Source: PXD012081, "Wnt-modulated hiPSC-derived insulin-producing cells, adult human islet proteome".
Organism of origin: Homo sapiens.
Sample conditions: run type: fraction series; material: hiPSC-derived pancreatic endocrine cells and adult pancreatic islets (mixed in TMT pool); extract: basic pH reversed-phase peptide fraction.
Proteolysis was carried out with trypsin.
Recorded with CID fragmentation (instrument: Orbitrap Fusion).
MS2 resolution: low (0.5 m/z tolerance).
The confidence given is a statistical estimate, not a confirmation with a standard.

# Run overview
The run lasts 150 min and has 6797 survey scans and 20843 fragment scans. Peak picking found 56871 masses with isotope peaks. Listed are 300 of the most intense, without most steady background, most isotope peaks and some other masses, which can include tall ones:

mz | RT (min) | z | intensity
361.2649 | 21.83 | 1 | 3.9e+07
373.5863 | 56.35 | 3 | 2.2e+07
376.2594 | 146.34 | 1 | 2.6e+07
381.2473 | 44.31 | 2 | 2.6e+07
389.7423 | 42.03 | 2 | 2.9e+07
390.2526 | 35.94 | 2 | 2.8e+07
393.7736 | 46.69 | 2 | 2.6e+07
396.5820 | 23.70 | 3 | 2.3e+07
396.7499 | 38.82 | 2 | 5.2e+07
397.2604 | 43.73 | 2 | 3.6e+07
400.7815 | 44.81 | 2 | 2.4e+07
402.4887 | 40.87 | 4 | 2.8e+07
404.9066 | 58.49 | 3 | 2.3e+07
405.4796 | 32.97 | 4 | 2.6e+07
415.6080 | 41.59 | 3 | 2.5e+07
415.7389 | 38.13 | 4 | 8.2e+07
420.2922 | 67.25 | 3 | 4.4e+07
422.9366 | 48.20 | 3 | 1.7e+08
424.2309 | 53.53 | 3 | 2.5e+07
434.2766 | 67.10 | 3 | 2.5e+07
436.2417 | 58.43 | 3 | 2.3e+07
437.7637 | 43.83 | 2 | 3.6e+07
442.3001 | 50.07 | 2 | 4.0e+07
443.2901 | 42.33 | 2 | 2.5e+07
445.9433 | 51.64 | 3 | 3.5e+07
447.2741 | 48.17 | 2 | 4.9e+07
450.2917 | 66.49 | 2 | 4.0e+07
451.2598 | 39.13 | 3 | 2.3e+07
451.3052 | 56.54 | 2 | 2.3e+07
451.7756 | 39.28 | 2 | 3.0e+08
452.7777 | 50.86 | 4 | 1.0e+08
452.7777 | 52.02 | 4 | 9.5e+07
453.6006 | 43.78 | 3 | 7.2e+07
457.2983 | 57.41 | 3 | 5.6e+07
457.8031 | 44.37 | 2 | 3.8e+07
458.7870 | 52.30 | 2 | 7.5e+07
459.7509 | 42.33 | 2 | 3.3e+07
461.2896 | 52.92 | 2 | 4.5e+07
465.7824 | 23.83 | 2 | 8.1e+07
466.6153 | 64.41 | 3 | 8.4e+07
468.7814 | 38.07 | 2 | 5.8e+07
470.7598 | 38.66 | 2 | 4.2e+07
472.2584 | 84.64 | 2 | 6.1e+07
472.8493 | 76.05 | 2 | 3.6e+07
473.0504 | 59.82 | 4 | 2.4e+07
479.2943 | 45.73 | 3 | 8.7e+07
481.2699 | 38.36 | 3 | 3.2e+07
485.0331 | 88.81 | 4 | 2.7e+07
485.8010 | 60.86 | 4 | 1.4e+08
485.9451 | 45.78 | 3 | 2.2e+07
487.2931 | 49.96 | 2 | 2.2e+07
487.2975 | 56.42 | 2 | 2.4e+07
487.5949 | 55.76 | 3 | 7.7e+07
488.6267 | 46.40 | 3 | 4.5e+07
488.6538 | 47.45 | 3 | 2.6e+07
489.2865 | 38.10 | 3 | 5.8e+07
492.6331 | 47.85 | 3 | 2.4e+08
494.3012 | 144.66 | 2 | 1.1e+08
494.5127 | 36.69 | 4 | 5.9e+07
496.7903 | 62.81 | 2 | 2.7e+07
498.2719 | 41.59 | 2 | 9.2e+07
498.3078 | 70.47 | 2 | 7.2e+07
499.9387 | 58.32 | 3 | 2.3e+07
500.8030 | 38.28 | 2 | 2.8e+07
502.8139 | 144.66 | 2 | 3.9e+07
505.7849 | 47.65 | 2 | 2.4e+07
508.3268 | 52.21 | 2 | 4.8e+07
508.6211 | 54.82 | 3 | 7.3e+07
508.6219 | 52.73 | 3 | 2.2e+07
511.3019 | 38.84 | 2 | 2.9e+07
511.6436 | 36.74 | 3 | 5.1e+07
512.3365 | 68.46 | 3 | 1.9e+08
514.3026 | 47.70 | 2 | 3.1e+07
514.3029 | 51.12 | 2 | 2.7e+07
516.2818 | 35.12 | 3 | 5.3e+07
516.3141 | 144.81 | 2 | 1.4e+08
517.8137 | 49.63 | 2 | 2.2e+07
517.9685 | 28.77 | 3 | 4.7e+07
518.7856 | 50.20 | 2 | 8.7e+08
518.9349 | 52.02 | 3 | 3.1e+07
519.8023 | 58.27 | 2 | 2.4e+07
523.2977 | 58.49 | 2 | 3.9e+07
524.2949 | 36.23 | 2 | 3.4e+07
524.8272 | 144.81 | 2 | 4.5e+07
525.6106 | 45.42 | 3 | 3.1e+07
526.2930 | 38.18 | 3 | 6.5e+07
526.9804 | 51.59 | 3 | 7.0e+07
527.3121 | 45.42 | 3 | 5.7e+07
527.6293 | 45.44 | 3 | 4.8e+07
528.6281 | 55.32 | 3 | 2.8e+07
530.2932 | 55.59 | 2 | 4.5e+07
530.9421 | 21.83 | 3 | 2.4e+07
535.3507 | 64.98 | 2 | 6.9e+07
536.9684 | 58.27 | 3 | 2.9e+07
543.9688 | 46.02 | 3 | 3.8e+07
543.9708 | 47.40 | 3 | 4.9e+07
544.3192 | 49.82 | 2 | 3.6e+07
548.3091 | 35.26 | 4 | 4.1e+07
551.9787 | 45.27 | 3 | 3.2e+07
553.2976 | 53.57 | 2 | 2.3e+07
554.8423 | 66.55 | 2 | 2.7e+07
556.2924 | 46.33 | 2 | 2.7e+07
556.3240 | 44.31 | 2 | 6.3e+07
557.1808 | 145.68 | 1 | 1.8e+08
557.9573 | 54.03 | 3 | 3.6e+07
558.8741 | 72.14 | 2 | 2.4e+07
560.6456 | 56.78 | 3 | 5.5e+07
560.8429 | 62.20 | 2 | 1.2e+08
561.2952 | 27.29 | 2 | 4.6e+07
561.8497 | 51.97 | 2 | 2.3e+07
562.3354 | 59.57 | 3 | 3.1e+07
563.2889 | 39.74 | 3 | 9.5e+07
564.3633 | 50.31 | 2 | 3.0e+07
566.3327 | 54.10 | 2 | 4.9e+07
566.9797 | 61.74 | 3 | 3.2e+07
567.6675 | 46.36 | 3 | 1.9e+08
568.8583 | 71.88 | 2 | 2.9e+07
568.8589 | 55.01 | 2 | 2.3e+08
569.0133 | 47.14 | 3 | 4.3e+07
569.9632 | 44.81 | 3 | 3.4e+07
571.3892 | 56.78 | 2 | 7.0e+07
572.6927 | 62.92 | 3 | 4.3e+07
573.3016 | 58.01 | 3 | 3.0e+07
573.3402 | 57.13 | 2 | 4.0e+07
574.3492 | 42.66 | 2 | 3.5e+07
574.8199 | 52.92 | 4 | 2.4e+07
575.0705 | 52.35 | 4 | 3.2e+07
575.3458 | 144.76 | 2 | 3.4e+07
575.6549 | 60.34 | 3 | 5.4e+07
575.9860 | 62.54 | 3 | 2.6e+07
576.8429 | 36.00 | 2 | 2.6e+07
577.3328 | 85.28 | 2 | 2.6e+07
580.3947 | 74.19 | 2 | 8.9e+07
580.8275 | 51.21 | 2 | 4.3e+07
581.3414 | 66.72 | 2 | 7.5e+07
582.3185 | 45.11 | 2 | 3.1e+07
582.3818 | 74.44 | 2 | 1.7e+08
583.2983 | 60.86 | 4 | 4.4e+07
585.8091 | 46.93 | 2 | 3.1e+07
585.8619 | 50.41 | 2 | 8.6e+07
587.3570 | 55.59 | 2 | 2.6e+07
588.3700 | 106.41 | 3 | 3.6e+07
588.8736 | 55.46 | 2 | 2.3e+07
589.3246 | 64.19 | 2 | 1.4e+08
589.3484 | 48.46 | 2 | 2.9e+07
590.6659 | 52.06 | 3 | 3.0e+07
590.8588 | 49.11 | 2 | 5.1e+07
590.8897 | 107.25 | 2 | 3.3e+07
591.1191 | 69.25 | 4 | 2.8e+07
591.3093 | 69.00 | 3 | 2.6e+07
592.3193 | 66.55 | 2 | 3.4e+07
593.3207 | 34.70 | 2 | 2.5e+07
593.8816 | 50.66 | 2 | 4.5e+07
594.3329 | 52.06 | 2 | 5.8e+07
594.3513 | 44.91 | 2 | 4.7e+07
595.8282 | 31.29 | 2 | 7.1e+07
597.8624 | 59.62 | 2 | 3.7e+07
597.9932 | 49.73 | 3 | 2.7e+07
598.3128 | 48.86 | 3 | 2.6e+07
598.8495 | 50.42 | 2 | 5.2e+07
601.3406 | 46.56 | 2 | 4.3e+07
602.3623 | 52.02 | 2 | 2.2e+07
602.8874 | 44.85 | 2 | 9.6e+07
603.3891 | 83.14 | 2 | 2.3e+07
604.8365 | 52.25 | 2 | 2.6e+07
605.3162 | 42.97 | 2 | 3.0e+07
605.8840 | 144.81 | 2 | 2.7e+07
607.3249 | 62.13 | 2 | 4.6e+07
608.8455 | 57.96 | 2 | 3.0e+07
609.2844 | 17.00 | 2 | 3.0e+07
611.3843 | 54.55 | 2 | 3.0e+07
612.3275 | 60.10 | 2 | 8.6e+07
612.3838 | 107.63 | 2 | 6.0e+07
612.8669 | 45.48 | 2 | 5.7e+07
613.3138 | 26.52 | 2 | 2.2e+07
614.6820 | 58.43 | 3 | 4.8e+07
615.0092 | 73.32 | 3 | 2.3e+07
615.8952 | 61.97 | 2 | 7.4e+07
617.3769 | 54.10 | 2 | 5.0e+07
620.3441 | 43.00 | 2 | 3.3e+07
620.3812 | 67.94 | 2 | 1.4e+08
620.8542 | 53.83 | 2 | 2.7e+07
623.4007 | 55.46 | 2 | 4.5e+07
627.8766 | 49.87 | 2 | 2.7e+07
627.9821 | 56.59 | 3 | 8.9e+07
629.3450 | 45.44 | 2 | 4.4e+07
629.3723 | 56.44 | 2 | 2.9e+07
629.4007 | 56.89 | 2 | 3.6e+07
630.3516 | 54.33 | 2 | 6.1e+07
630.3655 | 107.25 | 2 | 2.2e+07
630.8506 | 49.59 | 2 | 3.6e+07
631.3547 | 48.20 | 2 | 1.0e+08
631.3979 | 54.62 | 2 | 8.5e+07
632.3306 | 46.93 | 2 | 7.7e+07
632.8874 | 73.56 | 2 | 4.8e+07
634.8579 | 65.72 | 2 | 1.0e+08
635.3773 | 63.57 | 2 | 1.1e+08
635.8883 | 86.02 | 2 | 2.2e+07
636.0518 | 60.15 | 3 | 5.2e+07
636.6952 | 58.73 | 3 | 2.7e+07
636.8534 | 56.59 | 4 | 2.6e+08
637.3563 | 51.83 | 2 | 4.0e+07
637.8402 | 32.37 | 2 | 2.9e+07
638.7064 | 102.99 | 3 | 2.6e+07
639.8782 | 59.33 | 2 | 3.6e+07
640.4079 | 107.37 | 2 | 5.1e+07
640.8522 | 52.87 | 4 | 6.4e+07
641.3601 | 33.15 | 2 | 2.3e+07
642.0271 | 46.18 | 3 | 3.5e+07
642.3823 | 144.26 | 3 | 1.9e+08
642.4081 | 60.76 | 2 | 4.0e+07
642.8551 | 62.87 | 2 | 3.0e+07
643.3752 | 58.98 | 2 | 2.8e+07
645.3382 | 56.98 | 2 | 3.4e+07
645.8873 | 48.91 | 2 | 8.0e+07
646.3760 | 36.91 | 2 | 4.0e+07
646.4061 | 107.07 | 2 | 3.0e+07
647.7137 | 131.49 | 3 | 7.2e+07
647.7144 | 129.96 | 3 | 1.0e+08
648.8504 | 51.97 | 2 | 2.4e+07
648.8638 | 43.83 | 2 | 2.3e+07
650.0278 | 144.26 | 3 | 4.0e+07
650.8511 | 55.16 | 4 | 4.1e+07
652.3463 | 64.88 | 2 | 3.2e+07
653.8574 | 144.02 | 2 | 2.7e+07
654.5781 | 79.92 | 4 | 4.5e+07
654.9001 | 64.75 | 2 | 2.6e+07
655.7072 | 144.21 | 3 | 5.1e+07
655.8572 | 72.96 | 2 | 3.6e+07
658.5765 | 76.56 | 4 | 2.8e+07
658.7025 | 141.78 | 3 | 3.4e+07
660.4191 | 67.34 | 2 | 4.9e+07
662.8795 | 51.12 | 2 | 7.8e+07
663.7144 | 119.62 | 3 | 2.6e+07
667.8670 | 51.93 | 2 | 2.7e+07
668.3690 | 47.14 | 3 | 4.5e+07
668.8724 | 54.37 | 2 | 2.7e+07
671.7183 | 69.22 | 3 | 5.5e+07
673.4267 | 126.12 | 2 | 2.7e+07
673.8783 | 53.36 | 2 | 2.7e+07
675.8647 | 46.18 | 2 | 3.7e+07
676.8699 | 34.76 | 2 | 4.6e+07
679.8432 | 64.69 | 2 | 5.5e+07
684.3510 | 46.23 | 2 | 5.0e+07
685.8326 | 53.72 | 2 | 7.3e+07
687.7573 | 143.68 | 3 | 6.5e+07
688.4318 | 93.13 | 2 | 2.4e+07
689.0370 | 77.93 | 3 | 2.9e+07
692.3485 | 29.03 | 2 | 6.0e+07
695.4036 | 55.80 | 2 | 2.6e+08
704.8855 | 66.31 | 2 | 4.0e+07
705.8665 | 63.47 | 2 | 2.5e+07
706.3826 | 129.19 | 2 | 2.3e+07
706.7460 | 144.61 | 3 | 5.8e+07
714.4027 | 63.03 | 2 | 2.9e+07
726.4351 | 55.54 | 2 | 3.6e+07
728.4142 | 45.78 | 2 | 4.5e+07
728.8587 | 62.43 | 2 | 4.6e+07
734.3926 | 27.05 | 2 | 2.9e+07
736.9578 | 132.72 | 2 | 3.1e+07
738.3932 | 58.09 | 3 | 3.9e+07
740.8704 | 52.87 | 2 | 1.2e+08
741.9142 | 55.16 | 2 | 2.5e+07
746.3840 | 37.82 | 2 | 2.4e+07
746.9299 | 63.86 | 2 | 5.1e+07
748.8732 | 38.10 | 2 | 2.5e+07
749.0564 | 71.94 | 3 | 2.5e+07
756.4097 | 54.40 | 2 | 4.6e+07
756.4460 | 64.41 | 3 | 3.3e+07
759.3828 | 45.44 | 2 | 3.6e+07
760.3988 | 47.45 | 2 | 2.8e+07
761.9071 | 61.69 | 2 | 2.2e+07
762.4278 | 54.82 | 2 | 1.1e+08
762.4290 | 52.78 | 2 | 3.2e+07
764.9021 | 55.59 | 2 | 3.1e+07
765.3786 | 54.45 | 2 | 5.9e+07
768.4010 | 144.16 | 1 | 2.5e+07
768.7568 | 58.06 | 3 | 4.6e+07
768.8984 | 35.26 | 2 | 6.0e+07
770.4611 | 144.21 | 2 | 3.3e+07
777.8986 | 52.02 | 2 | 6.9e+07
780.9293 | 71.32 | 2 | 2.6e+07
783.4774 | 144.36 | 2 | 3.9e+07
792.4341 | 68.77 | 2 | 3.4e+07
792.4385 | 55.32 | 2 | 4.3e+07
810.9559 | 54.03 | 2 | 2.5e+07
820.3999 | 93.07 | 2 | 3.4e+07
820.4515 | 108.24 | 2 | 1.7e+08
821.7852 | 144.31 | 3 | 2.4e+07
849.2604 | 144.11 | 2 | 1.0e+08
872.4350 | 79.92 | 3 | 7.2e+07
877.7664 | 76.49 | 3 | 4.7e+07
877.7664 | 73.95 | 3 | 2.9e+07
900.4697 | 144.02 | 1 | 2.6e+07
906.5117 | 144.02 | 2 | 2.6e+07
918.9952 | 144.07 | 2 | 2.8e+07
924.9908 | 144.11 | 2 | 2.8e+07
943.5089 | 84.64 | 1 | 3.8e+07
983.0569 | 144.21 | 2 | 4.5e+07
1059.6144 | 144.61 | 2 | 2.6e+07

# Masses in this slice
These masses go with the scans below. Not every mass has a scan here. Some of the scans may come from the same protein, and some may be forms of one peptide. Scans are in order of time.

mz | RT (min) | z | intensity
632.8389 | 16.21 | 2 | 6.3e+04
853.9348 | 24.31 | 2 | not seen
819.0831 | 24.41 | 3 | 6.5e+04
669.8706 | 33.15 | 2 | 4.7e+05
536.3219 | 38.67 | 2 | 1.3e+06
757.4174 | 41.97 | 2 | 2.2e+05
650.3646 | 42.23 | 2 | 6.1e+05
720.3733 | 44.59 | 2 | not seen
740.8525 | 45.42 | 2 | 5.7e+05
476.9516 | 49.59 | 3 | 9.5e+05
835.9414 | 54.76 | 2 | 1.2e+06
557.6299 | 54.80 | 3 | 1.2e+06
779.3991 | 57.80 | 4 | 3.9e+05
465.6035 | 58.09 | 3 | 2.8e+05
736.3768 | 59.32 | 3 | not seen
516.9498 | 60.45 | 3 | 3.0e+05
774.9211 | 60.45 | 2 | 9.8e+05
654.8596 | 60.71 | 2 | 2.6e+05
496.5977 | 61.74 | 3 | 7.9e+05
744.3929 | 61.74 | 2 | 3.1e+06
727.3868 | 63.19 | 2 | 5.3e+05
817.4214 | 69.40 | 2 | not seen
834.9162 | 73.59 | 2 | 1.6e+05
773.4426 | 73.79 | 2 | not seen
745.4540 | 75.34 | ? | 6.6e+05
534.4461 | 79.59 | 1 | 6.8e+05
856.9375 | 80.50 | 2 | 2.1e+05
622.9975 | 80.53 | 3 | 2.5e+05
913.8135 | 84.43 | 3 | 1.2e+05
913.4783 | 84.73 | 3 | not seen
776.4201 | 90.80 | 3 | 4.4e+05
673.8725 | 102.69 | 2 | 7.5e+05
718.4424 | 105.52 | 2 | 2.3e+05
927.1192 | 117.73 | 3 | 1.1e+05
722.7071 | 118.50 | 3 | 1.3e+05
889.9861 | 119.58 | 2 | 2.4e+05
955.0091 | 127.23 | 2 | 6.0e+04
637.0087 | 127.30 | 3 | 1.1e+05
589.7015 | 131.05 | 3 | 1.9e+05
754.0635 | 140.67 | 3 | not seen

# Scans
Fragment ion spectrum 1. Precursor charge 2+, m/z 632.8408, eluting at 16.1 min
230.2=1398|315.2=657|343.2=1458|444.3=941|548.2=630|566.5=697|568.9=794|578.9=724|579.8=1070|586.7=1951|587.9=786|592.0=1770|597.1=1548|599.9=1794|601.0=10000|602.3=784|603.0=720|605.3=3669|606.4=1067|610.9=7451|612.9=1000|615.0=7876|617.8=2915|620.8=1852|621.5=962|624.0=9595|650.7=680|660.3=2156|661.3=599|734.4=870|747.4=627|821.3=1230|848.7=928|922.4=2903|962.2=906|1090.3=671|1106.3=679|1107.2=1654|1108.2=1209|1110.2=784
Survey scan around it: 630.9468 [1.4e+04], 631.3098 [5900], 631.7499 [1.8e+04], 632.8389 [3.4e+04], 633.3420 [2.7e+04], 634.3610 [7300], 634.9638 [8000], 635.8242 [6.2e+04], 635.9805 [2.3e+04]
Peak assignments:
605.3 → y_5
734.4 → y_6
821.3 → y_7
922.4 → y_8
343.2 → b_1
444.3 → b_2
660.3 → b_4
747.4 → b_5
848.7 → b_6
962.2 → b_7
315.2 → a_1
624.0 → p-18^2
606.4 → y_5 isotope
661.3 → b_4 isotope
Shortlist:
- [TMT6plex]-LTSESTNQR: confident, 99%

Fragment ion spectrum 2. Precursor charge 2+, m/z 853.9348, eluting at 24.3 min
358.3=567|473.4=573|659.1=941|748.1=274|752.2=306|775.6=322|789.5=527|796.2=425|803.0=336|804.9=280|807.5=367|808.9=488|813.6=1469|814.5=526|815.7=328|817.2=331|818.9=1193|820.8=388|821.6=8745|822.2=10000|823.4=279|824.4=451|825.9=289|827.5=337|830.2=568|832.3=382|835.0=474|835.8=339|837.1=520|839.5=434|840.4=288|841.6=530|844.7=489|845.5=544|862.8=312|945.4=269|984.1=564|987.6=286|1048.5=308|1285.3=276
Peak assignments:
473.4 → y_2
1048.5 → y_7
659.1 → b_4
813.6 → b_6
814.5 → b_6 isotope
Shortlist:
- [TMT6plex]-QATEGPC[Carbamidomethyl]NM[Oxidation]PK[TMT6plex]: doubtful, 35%
- something else: leaning, 65%

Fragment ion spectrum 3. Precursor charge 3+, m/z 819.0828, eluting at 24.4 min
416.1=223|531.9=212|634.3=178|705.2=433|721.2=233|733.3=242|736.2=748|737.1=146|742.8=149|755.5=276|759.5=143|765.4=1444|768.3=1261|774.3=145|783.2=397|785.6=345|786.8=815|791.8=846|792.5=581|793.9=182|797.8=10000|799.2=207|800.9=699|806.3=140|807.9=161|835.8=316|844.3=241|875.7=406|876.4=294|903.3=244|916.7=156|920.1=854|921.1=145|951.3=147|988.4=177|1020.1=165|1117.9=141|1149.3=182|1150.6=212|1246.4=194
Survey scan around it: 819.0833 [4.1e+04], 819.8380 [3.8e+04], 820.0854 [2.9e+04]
Peak assignments:
721.2 → y_6
792.5 → y_7
920.1 → y_8
1246.4 → y_11
705.2 → b_5
531.9 → b_6^2
768.3 → b_10^2
903.3 → y_8-17
921.1 → y_8 isotope
Shortlist:
- [TMT6plex]-ADSSDK[TMT6plex]M[Oxidation]PNDQASGSGGK[TMT6plex]: confident, 99%

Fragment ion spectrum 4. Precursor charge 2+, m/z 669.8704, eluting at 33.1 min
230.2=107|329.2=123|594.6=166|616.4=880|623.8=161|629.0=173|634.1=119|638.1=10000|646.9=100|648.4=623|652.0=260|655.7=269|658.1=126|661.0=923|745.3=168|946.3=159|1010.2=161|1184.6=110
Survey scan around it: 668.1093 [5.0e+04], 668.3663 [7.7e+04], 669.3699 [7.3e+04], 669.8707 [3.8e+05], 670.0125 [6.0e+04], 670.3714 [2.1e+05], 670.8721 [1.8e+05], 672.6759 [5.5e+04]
Peak assignments:
329.2 → b_1
616.4 → b_4
745.3 → b_5
661.0 → p-18^2
Shortlist:
- [TMT6plex]-VSAEEAM[Oxidation]K[TMT6plex]: leaning, 75%
- [TMT6plex]-VQHELEAQR: doubtful, 5%
- something else: doubtful, 20%

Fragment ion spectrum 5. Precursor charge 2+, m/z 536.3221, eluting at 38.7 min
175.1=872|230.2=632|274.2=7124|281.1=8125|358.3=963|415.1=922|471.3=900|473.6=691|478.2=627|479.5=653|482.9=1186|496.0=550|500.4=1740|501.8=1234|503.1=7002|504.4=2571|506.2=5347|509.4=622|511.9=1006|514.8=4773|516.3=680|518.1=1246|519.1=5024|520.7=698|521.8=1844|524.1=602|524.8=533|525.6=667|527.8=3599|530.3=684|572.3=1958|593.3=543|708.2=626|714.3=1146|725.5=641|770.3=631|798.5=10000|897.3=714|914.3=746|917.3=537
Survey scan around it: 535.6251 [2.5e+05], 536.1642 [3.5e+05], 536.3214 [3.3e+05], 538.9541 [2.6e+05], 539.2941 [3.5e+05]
Peak assignments:
175.1 → y_1
274.2 → y_2
500.4 → y_4
714.3 → y_6
358.3 → b_1
471.3 → b_2
572.3 → b_3
798.5 → b_5
527.8 → p-18^2
Shortlist:
- [TMT6plex]-QLTPEVR: fairly confident, 95%

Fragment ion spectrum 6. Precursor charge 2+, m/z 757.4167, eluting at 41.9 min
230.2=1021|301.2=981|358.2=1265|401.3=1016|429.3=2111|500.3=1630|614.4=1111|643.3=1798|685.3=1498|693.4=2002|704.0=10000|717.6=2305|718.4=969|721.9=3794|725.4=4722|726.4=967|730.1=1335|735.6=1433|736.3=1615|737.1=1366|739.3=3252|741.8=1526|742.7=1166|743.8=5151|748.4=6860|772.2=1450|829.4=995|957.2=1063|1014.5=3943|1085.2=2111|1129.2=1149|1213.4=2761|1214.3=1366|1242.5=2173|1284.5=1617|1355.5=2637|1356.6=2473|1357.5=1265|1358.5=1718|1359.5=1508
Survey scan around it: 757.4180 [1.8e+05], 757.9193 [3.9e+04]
Peak assignments:
643.3 → y_7
829.4 → y_9
957.2 → y_11
1014.5 → y_12
1213.4 → y_15
301.2 → b_1
358.2 → b_2
429.3 → b_3
500.3 → b_4
614.4 → b_6
685.3 → b_7
772.2 → b_8
1242.5 → b_14
401.3 → a_3
748.4 → p-18^2
1214.3 → y_15 isotope
Shortlist:
- [TMT6plex]-AGAAGGASVGGSGLPR: confident, 99%

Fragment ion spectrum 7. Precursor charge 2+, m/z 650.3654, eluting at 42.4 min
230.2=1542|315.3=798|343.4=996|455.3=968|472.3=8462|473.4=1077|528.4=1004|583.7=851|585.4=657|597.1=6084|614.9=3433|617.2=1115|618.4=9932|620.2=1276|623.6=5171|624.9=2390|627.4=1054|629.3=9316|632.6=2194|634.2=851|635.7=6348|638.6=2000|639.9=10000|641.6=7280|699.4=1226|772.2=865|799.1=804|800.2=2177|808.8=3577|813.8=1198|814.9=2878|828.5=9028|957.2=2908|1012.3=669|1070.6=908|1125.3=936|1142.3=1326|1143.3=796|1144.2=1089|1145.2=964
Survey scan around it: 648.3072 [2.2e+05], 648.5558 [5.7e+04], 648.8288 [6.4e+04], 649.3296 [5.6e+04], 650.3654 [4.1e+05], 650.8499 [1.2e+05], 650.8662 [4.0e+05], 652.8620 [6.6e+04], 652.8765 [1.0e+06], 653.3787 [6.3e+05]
Peak assignments:
472.3 → y_4
772.2 → y_7
343.4 → b_1
528.4 → b_3
585.4 → b_4
699.4 → b_5
828.5 → b_6
1012.3 → b_8
455.3 → y_4-17
315.3 → a_1
641.6 → p-18^2
473.4 → y_4 isotope
Shortlist:
- [TMT6plex]-IGQGNEPSIR: confident, 99%

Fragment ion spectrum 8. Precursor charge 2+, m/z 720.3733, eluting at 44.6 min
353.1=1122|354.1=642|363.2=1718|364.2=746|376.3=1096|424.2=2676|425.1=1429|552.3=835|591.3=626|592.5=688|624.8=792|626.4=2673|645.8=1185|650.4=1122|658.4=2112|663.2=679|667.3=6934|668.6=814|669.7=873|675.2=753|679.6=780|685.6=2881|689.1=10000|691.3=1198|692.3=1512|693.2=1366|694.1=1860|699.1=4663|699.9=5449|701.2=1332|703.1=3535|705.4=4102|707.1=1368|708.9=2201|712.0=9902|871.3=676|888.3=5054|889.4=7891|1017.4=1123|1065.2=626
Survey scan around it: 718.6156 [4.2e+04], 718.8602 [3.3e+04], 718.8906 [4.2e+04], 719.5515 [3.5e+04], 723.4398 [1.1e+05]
Peak assignments:
376.3 → y_1
591.3 → y_3
692.3 → y_4
888.3 → y_6
353.1 → b_2
424.2 → b_3
552.3 → b_4
675.2 → y_4-17
871.3 → y_6-17
Shortlist:
- [Acetyl]-M[Oxidation]YAQPVTNTK[TMT6plex]: confident, 99%

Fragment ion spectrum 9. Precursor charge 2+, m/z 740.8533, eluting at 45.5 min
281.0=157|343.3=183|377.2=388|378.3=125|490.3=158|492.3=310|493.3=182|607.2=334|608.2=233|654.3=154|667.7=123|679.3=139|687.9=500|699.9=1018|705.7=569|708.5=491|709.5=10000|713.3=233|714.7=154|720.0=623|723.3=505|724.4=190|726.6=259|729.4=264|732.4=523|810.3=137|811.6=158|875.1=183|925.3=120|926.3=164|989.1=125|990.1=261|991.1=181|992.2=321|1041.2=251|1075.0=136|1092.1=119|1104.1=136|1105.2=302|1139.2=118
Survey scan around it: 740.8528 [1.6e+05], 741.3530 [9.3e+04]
Peak assignments:
377.2 → y_3
492.3 → y_4
607.2 → y_5
378.3 → y_3 isotope
Shortlist:
- [TMT6plex]-LM[Oxidation]PTADDDMAR: fairly confident, 90%

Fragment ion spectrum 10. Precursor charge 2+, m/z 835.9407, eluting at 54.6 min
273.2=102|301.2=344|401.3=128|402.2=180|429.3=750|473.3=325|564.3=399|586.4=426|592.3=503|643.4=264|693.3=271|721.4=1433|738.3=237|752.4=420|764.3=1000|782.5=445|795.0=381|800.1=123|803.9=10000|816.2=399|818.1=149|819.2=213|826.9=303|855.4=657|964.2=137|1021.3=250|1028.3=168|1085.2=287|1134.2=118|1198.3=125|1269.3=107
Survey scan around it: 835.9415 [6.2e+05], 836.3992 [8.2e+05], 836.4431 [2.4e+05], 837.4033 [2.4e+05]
Peak assignments:
816.2 → y_8
402.2 → b_2
473.3 → b_3
586.4 → b_4
643.4 → b_5
855.4 → b_7
564.3 → y_6-18
826.9 → p-18^2
Shortlist:
- [TMT6plex]-TAALGPDSM[Oxidation]GGPVPR: fairly confident, 90%

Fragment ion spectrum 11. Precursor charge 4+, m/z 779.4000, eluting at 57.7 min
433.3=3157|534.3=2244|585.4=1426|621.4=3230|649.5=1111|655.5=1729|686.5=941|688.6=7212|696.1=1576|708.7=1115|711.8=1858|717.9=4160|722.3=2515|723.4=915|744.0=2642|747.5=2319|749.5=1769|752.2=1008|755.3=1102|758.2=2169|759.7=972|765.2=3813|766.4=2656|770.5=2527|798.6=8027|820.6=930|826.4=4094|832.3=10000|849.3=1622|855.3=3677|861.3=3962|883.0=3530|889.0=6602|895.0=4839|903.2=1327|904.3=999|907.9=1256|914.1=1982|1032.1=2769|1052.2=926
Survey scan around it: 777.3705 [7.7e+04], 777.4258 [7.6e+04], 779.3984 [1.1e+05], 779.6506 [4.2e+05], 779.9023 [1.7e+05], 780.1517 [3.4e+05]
Peak assignments:
433.3 → y_2
534.3 → y_3
621.4 → y_4
722.3 → y_5
655.5 → b_12^3
1032.1 → b_13^2
688.6 → b_13^3
798.6 → b_16^3
832.3 → b_17^3
861.3 → b_18^3
895.0 → b_19^3
914.1 → b_20^3
723.4 → y_5 isotope
Shortlist:
- [TMT6plex]-K[TMT6plex]M[Oxidation]SEHYWTPQSNVSNETSTGK[TMT6plex]: fairly confident, 90%

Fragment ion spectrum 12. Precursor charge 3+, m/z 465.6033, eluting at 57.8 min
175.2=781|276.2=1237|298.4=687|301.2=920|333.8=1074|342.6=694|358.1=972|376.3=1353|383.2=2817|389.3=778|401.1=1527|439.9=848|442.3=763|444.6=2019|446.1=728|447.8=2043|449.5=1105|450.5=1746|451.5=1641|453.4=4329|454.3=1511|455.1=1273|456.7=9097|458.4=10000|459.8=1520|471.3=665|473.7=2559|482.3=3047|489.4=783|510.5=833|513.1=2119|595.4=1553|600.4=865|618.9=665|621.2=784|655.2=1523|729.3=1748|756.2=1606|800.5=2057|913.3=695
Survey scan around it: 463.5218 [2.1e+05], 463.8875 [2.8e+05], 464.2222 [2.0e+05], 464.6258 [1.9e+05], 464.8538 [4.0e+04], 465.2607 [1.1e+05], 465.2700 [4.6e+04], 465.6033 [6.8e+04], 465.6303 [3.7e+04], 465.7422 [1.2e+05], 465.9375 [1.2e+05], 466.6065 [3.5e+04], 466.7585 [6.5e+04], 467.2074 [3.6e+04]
Peak assignments:
175.2 → y_1
383.2 → y_3
482.3 → y_4
595.4 → y_5
298.4 → y_5^2
333.8 → y_6^2
471.3 → b_2
600.4 → b_3
800.5 → b_5
401.1 → b_5^2
389.3 → y_7-18^2
510.5 → y_9-18^2
453.4 → b_2-18
459.8 → p-18^3
Shortlist:
- [TMT6plex]-QLEEALVHAR: confident, 99%

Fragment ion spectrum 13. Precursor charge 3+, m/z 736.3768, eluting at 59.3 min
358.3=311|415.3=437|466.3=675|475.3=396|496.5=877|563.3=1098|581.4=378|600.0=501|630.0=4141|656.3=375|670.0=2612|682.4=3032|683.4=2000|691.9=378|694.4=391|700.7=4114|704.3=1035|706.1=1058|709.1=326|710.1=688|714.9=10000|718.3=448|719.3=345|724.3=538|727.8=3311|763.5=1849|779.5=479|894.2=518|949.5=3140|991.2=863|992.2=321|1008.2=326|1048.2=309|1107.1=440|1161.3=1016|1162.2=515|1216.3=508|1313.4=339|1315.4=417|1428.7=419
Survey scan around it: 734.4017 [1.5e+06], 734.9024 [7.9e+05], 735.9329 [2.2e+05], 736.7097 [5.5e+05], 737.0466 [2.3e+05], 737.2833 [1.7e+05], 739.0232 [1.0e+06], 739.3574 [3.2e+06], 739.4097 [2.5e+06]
Peak assignments:
563.3 → y_5
710.1 → y_6
894.2 → y_8
991.2 → y_9
496.5 → y_9^2
1048.2 → y_10
1161.3 → y_11
581.4 → y_11^2
630.0 → y_12^2
1315.4 → y_13
1428.7 → y_14
714.9 → y_14^2
763.5 → y_15^2
358.3 → b_1
415.3 → b_2
682.4 → b_5
949.5 → b_8
1216.3 → b_11
1313.4 → b_12
706.1 → b_13^2 or y_14-18^2
992.2 → y_9 isotope
1162.2 → y_11 isotope
Shortlist:
- [TMT6plex]-QGPP[Oxidation]GPP[Oxidation]GPP[Oxidation]GPPSFPGPHR: leaning, 70%
- something else: doubtful, 30%

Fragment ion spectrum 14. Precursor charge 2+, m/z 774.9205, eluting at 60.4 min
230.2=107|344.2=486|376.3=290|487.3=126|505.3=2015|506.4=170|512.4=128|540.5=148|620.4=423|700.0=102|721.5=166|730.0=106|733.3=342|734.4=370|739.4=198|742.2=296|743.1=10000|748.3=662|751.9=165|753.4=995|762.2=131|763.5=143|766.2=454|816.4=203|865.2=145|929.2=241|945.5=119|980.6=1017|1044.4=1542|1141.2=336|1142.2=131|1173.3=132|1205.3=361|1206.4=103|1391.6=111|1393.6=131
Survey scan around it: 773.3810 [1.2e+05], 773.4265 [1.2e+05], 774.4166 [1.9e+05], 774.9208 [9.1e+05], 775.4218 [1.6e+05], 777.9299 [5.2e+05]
Peak assignments:
376.3 → y_1
505.3 → y_2
620.4 → y_3
733.3 → y_4
344.2 → b_1
816.4 → b_5
1044.4 → b_7
506.4 → y_2 isotope
Shortlist:
- [TMT6plex]-NPVM[Oxidation]ELN[Deamidated]EK[TMT6plex]: confident, 98%

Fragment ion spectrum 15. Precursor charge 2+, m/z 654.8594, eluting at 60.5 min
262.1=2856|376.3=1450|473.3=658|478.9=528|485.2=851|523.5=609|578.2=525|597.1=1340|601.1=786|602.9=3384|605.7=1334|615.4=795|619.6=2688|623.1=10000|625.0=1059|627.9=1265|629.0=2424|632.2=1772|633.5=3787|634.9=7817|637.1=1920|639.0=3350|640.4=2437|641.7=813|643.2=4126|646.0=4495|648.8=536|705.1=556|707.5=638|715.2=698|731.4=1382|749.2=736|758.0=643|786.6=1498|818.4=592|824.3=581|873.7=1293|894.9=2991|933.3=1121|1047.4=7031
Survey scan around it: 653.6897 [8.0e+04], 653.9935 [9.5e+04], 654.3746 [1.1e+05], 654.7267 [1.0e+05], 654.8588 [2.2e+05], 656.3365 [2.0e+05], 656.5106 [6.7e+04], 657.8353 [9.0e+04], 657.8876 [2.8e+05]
Peak assignments:
262.1 → y_2
376.3 → y_3
578.2 → y_5
824.3 → y_7
485.2 → b_3
632.2 → b_4
731.4 → b_5
818.4 → b_6
933.3 → b_7
1047.4 → b_8
473.3 → y_4-18
646.0 → p-18^2
Shortlist:
- [TMT6plex]-AALFVSN[Deamidated]NSR: leaning, 75%
- [TMT6plex]-AALFVSNN[Deamidated]SR: doubtful, 25%

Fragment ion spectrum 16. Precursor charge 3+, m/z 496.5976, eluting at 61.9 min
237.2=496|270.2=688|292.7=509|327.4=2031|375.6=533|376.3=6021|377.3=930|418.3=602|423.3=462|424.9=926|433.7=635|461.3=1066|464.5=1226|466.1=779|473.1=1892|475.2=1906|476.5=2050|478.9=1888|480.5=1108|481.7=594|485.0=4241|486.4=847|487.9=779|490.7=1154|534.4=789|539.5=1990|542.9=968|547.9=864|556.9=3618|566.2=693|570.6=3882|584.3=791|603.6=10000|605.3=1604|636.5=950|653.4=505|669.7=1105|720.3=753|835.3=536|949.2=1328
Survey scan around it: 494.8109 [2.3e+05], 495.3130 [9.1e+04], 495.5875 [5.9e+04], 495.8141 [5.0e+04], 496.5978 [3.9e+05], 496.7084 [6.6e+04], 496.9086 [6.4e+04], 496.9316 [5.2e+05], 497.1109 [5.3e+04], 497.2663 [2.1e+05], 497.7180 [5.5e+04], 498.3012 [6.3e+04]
Peak assignments:
376.3 → y_1
539.5 → y_2
270.2 → y_2^2
653.4 → y_3
327.4 → y_3^2
476.5 → b_2
605.3 → b_3
720.3 → b_4
835.3 → b_5
418.3 → b_5^2
475.2 → b_6^2
636.5 → y_3-17
490.7 → p-18^3
Shortlist:
- [TMT6plex]-FVEDDNYK[TMT6plex]: confident, 99%

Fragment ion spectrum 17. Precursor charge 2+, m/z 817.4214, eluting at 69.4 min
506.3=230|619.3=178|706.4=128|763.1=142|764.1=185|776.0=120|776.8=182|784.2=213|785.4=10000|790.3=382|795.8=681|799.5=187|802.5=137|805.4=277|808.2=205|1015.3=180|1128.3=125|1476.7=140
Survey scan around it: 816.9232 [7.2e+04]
Peak assignments:
619.3 → b_3
706.4 → b_4
808.2 → p-18^2
Shortlist:
- [TMT6plex]-FELSGC[Carbamidomethyl]TSM[Oxidation]K[TMT6plex]: fairly confident, 90%

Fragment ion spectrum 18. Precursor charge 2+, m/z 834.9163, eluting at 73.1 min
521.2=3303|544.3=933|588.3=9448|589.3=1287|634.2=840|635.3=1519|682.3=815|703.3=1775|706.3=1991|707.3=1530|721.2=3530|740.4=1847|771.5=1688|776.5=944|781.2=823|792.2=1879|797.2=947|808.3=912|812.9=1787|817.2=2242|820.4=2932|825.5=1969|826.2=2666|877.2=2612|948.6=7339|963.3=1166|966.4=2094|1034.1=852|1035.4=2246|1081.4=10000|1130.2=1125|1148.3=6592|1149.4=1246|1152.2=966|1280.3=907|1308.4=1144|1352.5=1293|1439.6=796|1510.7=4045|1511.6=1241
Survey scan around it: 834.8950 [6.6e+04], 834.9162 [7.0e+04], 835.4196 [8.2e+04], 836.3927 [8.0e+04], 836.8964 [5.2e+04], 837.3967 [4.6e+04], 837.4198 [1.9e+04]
Peak assignments:
588.3 → y_5
703.3 → y_6
963.3 → y_8
1148.3 → y_10
1352.5 → y_12
521.2 → b_3
635.3 → b_4
706.3 → b_5
966.4 → b_7
1081.4 → b_8
1280.3 → b_10
589.3 → y_5 isotope
1149.4 → y_10 isotope
Shortlist:
- [TMT6plex]-SGFNAMEDAQTLR: confident, 99%

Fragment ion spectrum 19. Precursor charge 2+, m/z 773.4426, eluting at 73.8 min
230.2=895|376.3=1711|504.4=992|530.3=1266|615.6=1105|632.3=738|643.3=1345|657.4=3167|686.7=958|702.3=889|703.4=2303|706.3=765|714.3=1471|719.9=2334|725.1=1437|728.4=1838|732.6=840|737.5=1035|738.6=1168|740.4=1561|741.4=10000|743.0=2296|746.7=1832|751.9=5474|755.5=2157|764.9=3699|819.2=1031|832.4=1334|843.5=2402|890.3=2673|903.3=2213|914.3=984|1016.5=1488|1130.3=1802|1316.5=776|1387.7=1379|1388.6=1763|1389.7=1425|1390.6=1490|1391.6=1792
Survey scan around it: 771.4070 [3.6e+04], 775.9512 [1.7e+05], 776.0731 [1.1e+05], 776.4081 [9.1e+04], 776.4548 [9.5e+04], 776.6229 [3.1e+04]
Peak assignments:
376.3 → y_1
504.4 → y_2
632.3 → y_3
703.4 → y_4
832.4 → y_5
903.3 → y_6
1016.5 → y_7
1130.3 → y_8
530.3 → b_2
643.3 → b_3
714.3 → b_4
843.5 → b_5
914.3 → b_6
Shortlist:
- [TMT6plex]-WNLAEAQQK[TMT6plex]: confident, 99%

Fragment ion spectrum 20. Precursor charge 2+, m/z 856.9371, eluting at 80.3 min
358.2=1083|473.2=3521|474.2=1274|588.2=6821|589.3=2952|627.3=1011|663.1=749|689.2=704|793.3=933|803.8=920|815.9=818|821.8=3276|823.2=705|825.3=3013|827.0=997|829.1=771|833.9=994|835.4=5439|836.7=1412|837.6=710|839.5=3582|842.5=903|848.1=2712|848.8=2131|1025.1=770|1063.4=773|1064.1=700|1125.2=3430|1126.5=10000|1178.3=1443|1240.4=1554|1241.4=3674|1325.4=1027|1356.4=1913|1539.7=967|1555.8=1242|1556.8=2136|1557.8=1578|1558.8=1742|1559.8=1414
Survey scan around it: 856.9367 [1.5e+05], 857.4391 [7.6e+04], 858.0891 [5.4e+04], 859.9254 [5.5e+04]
Peak assignments:
1125.2 → y_10
1240.4 → y_11
358.2 → b_1
473.2 → b_2
588.2 → b_3
689.2 → b_4
1063.4 → b_8
848.1 → p-18^2
848.8 → p-17^2
474.2 → b_2 isotope
589.3 → b_3 isotope
Shortlist:
- [TMT6plex]-QDDTSSSINFLTR: fairly confident, 90%

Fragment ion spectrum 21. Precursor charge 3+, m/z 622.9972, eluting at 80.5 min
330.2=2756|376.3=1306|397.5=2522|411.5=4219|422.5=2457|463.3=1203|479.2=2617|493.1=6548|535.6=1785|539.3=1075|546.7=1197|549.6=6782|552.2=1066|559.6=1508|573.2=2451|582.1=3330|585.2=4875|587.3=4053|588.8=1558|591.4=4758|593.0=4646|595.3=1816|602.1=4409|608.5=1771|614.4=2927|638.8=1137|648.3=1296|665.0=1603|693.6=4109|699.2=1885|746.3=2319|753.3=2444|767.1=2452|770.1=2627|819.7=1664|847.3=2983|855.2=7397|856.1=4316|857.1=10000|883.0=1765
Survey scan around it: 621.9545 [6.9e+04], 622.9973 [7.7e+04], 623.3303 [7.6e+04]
Peak assignments:
539.3 → y_4
699.2 → y_5
770.1 → y_6
587.3 → b_1
411.5 → b_3^2
493.1 → b_4^2
549.6 → b_5^2
585.2 → b_6^2
665.0 → b_7^2
693.6 → b_8^2
767.1 → b_9^2
847.3 → b_10^2
Shortlist:
- [TMT6plex]-K[TMT6plex]AYYLAC[Carbamidomethyl]GFC[Carbamidomethyl]R: confident, 99%

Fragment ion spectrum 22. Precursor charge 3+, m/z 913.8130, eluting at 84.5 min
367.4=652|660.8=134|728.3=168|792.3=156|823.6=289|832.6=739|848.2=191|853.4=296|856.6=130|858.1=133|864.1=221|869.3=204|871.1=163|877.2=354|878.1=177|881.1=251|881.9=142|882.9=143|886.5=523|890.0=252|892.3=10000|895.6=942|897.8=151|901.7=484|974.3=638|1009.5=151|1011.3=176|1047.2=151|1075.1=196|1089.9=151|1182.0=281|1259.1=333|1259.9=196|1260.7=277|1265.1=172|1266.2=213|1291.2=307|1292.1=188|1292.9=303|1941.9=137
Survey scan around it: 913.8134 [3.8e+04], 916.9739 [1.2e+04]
Peak assignments:
367.4 → y_2^2
832.6 → y_10^2
890.0 → y_11^2
974.3 → y_13^2
823.6 → y_10-18^2
881.1 → y_11-18^2
Shortlist:
- [TMT6plex]-M[Oxidation]ALC[Carbamidomethyl]APADQSQSWAQDK[TMT6plex]K[TMT6plex] picked at isotope +1: confident, 99%

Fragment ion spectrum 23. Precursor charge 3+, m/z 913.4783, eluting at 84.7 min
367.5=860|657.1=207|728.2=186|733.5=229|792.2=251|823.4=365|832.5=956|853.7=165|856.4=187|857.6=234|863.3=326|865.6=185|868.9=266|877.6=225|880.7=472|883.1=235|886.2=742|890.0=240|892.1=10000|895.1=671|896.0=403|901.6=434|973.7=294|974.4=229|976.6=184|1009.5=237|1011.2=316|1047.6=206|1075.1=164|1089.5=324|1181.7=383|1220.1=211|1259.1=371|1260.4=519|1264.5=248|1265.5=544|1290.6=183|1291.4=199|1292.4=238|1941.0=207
Peak assignments:
733.5 → y_2
367.5 → y_2^2
976.6 → y_4
1047.6 → y_5
832.5 → y_10^2
890.0 → y_11^2
974.4 → y_13^2
1009.5 → y_14^2
1089.5 → y_15^2
1181.7 → y_17^2
1290.6 → b_10
823.4 → y_10-18^2
Shortlist:
- [TMT6plex]-M[Oxidation]ALC[Carbamidomethyl]APADQSQSWAQDK[TMT6plex]K[TMT6plex]: confident, 99%

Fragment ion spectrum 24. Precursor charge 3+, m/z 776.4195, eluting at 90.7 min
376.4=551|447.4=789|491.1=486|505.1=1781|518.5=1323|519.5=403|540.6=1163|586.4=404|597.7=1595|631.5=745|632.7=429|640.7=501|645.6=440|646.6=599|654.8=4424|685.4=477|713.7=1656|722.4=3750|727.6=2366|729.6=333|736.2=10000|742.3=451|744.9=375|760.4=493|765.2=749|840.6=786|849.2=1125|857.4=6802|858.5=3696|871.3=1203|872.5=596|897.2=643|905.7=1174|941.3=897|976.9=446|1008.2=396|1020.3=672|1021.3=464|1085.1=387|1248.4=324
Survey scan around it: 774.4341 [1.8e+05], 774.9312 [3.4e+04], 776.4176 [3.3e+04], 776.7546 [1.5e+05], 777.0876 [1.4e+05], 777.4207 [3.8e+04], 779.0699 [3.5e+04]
Peak assignments:
376.4 → y_1
447.4 → y_2
518.5 → y_3
631.5 → y_4
760.4 → y_5
857.4 → y_6
586.4 → b_3
685.4 → b_4
505.1 → b_7^2
540.6 → b_8^2
597.7 → b_9^2
654.8 → b_10^2
736.2 → b_11^2
849.2 → b_13^2
905.7 → b_14^2
941.3 → b_15^2
976.9 → b_16^2
871.3 → b_6 or y_14^2
519.5 → y_3 isotope
858.5 → y_6 isotope
Shortlist:
- [TMT6plex]-DIQVGEHANNYPEIAAK[TMT6plex]: confident, 99%

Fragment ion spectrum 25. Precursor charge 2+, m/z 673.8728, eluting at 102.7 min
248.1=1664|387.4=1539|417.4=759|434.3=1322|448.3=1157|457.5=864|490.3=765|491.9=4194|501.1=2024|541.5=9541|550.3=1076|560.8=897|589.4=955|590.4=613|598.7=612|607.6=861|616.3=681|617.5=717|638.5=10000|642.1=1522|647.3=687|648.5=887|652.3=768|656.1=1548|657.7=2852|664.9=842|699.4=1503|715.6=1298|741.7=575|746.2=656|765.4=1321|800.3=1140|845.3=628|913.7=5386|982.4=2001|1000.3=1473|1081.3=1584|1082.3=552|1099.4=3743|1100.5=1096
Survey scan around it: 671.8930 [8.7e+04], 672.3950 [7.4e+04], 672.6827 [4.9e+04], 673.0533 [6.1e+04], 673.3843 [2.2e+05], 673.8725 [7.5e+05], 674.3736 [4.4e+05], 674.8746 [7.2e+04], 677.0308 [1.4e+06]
Peak assignments:
248.1 → y_2
434.3 → y_4
648.5 → y_6
699.4 → b_5
800.3 → b_6
913.7 → b_7
1099.4 → b_9
417.4 → y_4-17
664.9 → p-18^2
1100.5 → b_9 isotope
Shortlist:
- [TMT6plex]-VLAGETLSVND: confident, 99%

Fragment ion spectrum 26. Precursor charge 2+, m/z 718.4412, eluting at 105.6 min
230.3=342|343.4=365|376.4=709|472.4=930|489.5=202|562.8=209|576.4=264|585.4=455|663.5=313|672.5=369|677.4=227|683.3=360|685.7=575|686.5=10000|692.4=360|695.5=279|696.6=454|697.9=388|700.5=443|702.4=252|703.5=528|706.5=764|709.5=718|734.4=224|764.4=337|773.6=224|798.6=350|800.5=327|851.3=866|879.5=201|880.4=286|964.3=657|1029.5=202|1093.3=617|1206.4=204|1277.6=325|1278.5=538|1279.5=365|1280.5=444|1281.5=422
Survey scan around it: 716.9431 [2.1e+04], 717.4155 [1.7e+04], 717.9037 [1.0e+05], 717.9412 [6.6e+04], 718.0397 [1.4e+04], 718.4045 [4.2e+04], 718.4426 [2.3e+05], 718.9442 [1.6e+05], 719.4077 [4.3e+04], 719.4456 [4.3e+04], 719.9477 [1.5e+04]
Peak assignments:
376.4 → y_1
489.5 → y_2
576.4 → y_3
663.5 → y_4
764.4 → y_5
851.3 → y_6
343.4 → b_1
472.4 → b_2
585.4 → b_3
672.5 → b_4
773.6 → b_5
709.5 → p-18^2
Shortlist:
- [TMT6plex]-LEISTSSLK[TMT6plex]: confident, 99%

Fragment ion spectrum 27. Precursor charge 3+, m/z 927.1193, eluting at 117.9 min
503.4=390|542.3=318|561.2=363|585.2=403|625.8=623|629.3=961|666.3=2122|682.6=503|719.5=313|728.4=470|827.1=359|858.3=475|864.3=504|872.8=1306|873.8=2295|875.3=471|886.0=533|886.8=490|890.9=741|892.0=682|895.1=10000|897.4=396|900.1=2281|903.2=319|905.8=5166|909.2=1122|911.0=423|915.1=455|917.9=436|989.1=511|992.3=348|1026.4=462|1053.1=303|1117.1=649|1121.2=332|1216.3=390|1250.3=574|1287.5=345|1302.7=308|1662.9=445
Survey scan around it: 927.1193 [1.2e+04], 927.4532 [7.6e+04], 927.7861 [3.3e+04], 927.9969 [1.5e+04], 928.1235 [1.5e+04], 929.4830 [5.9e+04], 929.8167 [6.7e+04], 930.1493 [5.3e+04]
Peak assignments:
542.3 → y_4
629.3 → y_5
728.4 → y_6
875.3 → y_7
1216.3 → y_10
1287.5 → y_11
503.4 → b_3
666.3 → b_4
864.3 → b_6
992.3 → b_7
1662.9 → b_13
1026.4 → b_16^2
858.3 → y_7-17
Shortlist:
- [TMT6plex]-SSVYPTQEELEAVQNM[Oxidation]VSHTER: confident, 99%

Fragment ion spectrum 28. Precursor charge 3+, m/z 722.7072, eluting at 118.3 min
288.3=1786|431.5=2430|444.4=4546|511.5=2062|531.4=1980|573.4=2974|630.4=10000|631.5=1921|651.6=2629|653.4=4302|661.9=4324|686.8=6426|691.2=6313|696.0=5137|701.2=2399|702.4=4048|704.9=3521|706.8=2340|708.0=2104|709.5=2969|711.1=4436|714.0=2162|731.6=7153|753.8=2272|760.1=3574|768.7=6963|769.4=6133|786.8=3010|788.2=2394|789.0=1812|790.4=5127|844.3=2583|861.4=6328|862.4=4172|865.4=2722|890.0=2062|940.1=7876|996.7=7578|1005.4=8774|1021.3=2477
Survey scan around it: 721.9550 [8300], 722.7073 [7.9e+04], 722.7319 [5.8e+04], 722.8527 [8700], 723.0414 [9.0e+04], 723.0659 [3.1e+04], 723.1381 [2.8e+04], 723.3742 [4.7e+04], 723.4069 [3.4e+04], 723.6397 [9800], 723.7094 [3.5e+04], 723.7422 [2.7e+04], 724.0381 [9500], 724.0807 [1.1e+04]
Peak assignments:
288.3 → y_2
444.4 → y_4
573.4 → y_5
630.4 → y_6
731.6 → y_7
844.3 → y_8
653.4 → y_12^2
790.4 → b_5
861.4 → b_6
431.5 → b_6^2
511.5 → b_7^2
661.9 → b_10^2
940.1 → b_16^2
996.7 → b_17^2
709.5 → b_11-18^2
760.1 → b_12-18^2
631.5 → y_6 isotope
862.4 → b_6 isotope
Shortlist:
- [TMT6plex]-AVYQVAC[Carbamidomethyl]GDELTGEGVIR: confident, 99%

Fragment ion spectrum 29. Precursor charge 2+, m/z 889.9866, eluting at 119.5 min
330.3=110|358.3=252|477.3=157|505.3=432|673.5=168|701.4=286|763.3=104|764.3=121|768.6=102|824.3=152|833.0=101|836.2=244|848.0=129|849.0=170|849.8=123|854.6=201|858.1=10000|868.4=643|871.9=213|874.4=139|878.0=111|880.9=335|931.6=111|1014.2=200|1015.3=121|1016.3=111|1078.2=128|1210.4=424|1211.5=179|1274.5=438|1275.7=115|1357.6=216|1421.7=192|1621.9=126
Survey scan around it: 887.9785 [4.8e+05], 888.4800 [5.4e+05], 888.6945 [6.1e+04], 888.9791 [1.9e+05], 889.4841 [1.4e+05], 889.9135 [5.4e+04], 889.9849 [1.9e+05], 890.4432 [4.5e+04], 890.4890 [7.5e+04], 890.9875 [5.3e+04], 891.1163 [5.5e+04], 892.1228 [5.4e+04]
Peak assignments:
1274.5 → y_11
358.3 → b_1
505.3 → b_2
880.9 → p-18^2
Shortlist:
- [TMT6plex]-QFPVM[Oxidation]TEAITQIR: fairly confident, 90%

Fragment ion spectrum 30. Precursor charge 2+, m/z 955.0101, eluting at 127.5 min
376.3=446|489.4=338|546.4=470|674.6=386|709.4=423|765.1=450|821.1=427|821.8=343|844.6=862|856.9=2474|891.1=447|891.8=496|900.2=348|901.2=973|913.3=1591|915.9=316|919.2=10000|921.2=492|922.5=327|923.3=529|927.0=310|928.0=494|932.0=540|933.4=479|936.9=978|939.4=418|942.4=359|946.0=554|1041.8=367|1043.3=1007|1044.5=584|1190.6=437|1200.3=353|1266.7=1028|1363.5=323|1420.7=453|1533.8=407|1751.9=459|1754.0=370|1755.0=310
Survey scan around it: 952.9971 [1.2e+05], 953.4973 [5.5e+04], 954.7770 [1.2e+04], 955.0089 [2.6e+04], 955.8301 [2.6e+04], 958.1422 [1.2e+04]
Peak assignments:
376.3 → y_1
489.4 → y_2
546.4 → y_3
709.4 → y_4
939.4 → b_7
1363.5 → b_10
1533.8 → b_12
922.5 → b_7-17
946.0 → p-18^2
Shortlist:
- [TMT6plex]-TSASFSENFYGLK[TMT6plex]: confident, 99%

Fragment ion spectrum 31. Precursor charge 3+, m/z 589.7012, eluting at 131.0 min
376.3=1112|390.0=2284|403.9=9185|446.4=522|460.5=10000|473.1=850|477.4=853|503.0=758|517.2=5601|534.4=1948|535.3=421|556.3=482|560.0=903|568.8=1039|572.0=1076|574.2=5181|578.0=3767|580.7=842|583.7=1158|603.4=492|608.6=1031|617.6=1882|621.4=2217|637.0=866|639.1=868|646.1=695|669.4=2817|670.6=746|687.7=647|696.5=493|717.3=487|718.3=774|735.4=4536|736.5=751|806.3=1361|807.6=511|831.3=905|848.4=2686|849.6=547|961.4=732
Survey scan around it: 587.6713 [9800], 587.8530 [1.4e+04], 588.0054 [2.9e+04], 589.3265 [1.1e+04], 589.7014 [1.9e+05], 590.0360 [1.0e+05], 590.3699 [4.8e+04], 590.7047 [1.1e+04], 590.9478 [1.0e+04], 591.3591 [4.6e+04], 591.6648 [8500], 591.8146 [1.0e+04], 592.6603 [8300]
Peak assignments:
376.3 → y_1
477.4 → y_2
534.4 → y_3
621.4 → y_4
735.4 → y_5
848.4 → y_6
556.3 → b_3
669.4 → b_4
403.9 → b_5^2
460.5 → b_6^2
517.2 → b_7^2
574.2 → b_8^2
617.6 → b_9^2
646.1 → b_10^2
696.5 → b_11^2
603.4 → y_4-18
717.3 → y_5-18
718.3 → y_5-17
637.0 → b_10-18^2
583.7 → p-18^3
535.3 → y_3 isotope
670.6 → b_4 isotope
736.5 → y_5 isotope
Shortlist:
- [TMT6plex]-VLNLHLLNSGTK[TMT6plex]: confident, 99%

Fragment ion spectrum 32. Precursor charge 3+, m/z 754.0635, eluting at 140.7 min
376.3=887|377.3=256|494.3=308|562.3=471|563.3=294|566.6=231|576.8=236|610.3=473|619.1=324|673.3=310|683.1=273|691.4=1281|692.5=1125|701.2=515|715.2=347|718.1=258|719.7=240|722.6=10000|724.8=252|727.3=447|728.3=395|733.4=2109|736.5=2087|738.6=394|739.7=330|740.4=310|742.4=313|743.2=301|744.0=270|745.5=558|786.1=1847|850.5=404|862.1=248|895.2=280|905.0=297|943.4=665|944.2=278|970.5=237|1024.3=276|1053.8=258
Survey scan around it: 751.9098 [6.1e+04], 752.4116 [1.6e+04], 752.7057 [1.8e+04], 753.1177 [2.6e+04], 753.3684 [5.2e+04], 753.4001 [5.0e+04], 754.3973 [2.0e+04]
Peak assignments:
376.3 → y_1
562.3 → y_3
691.4 → y_4
377.3 → y_1 isotope
Shortlist:
- [TMT6plex]-DLTLDQAYSYAVEN[Deamidated]AK[TMT6plex]: leaning, 65%
- [TMT6plex]-DLTLDQ[Deamidated]AYSYAVENAK[TMT6plex]: doubtful, 5%
- something else: doubtful, 30%

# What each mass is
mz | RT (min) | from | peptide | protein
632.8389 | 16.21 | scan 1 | [TMT6plex]-LTSESTNQR | TMED4
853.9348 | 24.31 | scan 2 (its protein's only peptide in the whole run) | [TMT6plex]-QATEGPC[Carbamidomethyl]NM[Oxidation]PK[TMT6plex] (only a guess) | ECI2, if the peptide is right (rests on one peptide)
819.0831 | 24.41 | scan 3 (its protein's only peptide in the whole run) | [TMT6plex]-ADSSDK[TMT6plex]M[Oxidation]PNDQASGSGGK[TMT6plex] | NEO1 (rests on one peptide)
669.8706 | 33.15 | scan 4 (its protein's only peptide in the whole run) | [TMT6plex]-VSAEEAM[Oxidation]K[TMT6plex] (uncertain) | CDK17, if the peptide is right (rests on one peptide)
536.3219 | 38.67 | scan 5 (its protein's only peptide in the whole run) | [TMT6plex]-QLTPEVR | PWWP2A (rests on one peptide)
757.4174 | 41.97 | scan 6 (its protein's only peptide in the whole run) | [TMT6plex]-AGAAGGASVGGSGLPR | ZBTB4 (rests on one peptide)
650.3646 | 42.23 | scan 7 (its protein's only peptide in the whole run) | [TMT6plex]-IGQGNEPSIR | NAT9 (rests on one peptide)
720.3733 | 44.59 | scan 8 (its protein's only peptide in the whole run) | [Acetyl]-M[Oxidation]YAQPVTNTK[TMT6plex] | PIGC (rests on one peptide)
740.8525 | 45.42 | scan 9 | [TMT6plex]-LM[Oxidation]PTADDDMAR | USP24
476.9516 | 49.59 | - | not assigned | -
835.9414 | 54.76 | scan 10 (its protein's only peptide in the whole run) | [TMT6plex]-TAALGPDSM[Oxidation]GGPVPR | YIF1A (rests on one peptide)
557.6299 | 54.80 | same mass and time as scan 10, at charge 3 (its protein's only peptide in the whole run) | [TMT6plex]-TAALGPDSM[Oxidation]GGPVPR | YIF1A (rests on one peptide)
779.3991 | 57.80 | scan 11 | [TMT6plex]-K[TMT6plex]M[Oxidation]SEHYWTPQSNVSNETSTGK[TMT6plex] | USP24
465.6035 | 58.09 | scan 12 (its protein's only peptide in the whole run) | [TMT6plex]-QLEEALVHAR | CGNL1 (rests on one peptide)
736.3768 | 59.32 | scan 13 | [TMT6plex]-QGPP[Oxidation]GPP[Oxidation]GPP[Oxidation]GPPSFPGPHR (uncertain) | COL18A1, if the peptide is right
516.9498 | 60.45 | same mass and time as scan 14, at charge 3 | [TMT6plex]-NPVM[Oxidation]ELN[Deamidated]EK[TMT6plex] | ILF3 (or a close relative)
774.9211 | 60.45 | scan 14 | [TMT6plex]-NPVM[Oxidation]ELN[Deamidated]EK[TMT6plex] | ILF3 (or a close relative)
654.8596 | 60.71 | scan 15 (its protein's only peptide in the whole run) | [TMT6plex]-AALFVSN[Deamidated]NSR (site uncertain) | PDXP (rests on one peptide)
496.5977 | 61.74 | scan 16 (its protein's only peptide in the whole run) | [TMT6plex]-FVEDDNYK[TMT6plex] | RALGPS1 (or a close relative) (rests on one peptide)
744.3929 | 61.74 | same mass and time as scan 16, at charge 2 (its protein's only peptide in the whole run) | [TMT6plex]-FVEDDNYK[TMT6plex] | RALGPS1 (or a close relative) (rests on one peptide)
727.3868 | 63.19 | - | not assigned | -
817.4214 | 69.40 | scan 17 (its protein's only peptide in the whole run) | [TMT6plex]-FELSGC[Carbamidomethyl]TSM[Oxidation]K[TMT6plex] | CCN2 (rests on one peptide)
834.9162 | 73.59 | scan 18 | [TMT6plex]-SGFNAMEDAQTLR | ANXA4
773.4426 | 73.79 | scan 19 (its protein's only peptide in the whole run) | [TMT6plex]-WNLAEAQQK[TMT6plex] | CDC37L1 (rests on one peptide)
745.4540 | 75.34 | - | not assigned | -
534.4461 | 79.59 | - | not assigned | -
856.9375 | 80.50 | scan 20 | [TMT6plex]-QDDTSSSINFLTR | POLB
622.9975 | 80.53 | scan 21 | [TMT6plex]-K[TMT6plex]AYYLAC[Carbamidomethyl]GFC[Carbamidomethyl]R | DCTN4
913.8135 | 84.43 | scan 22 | [TMT6plex]-M[Oxidation]ALC[Carbamidomethyl]APADQSQSWAQDK[TMT6plex]K[TMT6plex] picked at isotope +1 | INTS2
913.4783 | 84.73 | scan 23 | [TMT6plex]-M[Oxidation]ALC[Carbamidomethyl]APADQSQSWAQDK[TMT6plex]K[TMT6plex] | INTS2
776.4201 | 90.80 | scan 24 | [TMT6plex]-DIQVGEHANNYPEIAAK[TMT6plex] | TMED4
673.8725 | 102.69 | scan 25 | [TMT6plex]-VLAGETLSVND | ILF3
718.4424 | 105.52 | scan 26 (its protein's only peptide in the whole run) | [TMT6plex]-LEISTSSLK[TMT6plex] | AFTPH (rests on one peptide)
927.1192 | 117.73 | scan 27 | [TMT6plex]-SSVYPTQEELEAVQNM[Oxidation]VSHTER | ILF3
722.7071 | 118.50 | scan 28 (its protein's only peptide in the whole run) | [TMT6plex]-AVYQVAC[Carbamidomethyl]GDELTGEGVIR | CUBN (rests on one peptide)
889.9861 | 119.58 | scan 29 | [TMT6plex]-QFPVM[Oxidation]TEAITQIR | ACAD10
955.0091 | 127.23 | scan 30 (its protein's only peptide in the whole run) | [TMT6plex]-TSASFSENFYGLK[TMT6plex] | PEX12 (rests on one peptide)
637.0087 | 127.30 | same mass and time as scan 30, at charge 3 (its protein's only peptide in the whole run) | [TMT6plex]-TSASFSENFYGLK[TMT6plex] | PEX12 (rests on one peptide)
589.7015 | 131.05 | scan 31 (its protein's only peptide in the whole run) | [TMT6plex]-VLNLHLLNSGTK[TMT6plex] | TMEM131 (rests on one peptide)
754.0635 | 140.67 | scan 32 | [TMT6plex]-DLTLDQAYSYAVEN[Deamidated]AK[TMT6plex] (uncertain) | WARS1, if the peptide is right

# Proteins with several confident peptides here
- Scans 1 and 24: 2 peptides of Transmembrane emp24 domain-containing protein 4 (TMED4, Q7Z7H5). These scans cover residues 134-150 and 186-194 of its 227 residues.
- Scans 9 and 11: 2 peptides of Ubiquitin carboxyl-terminal hydrolase 24 (USP24, Q9UPU5). These scans cover residues 1185-1195 and 2534-2554 of its 2620 residues.
- Scans 14, 25 and 27: 3 peptides of Interleukin enhancer-binding factor 3 (ILF3, Q12906). These scans cover residues 19-40, 183-193 and 527-535 of its 894 residues. 1 of the peptides could also come from a close relative.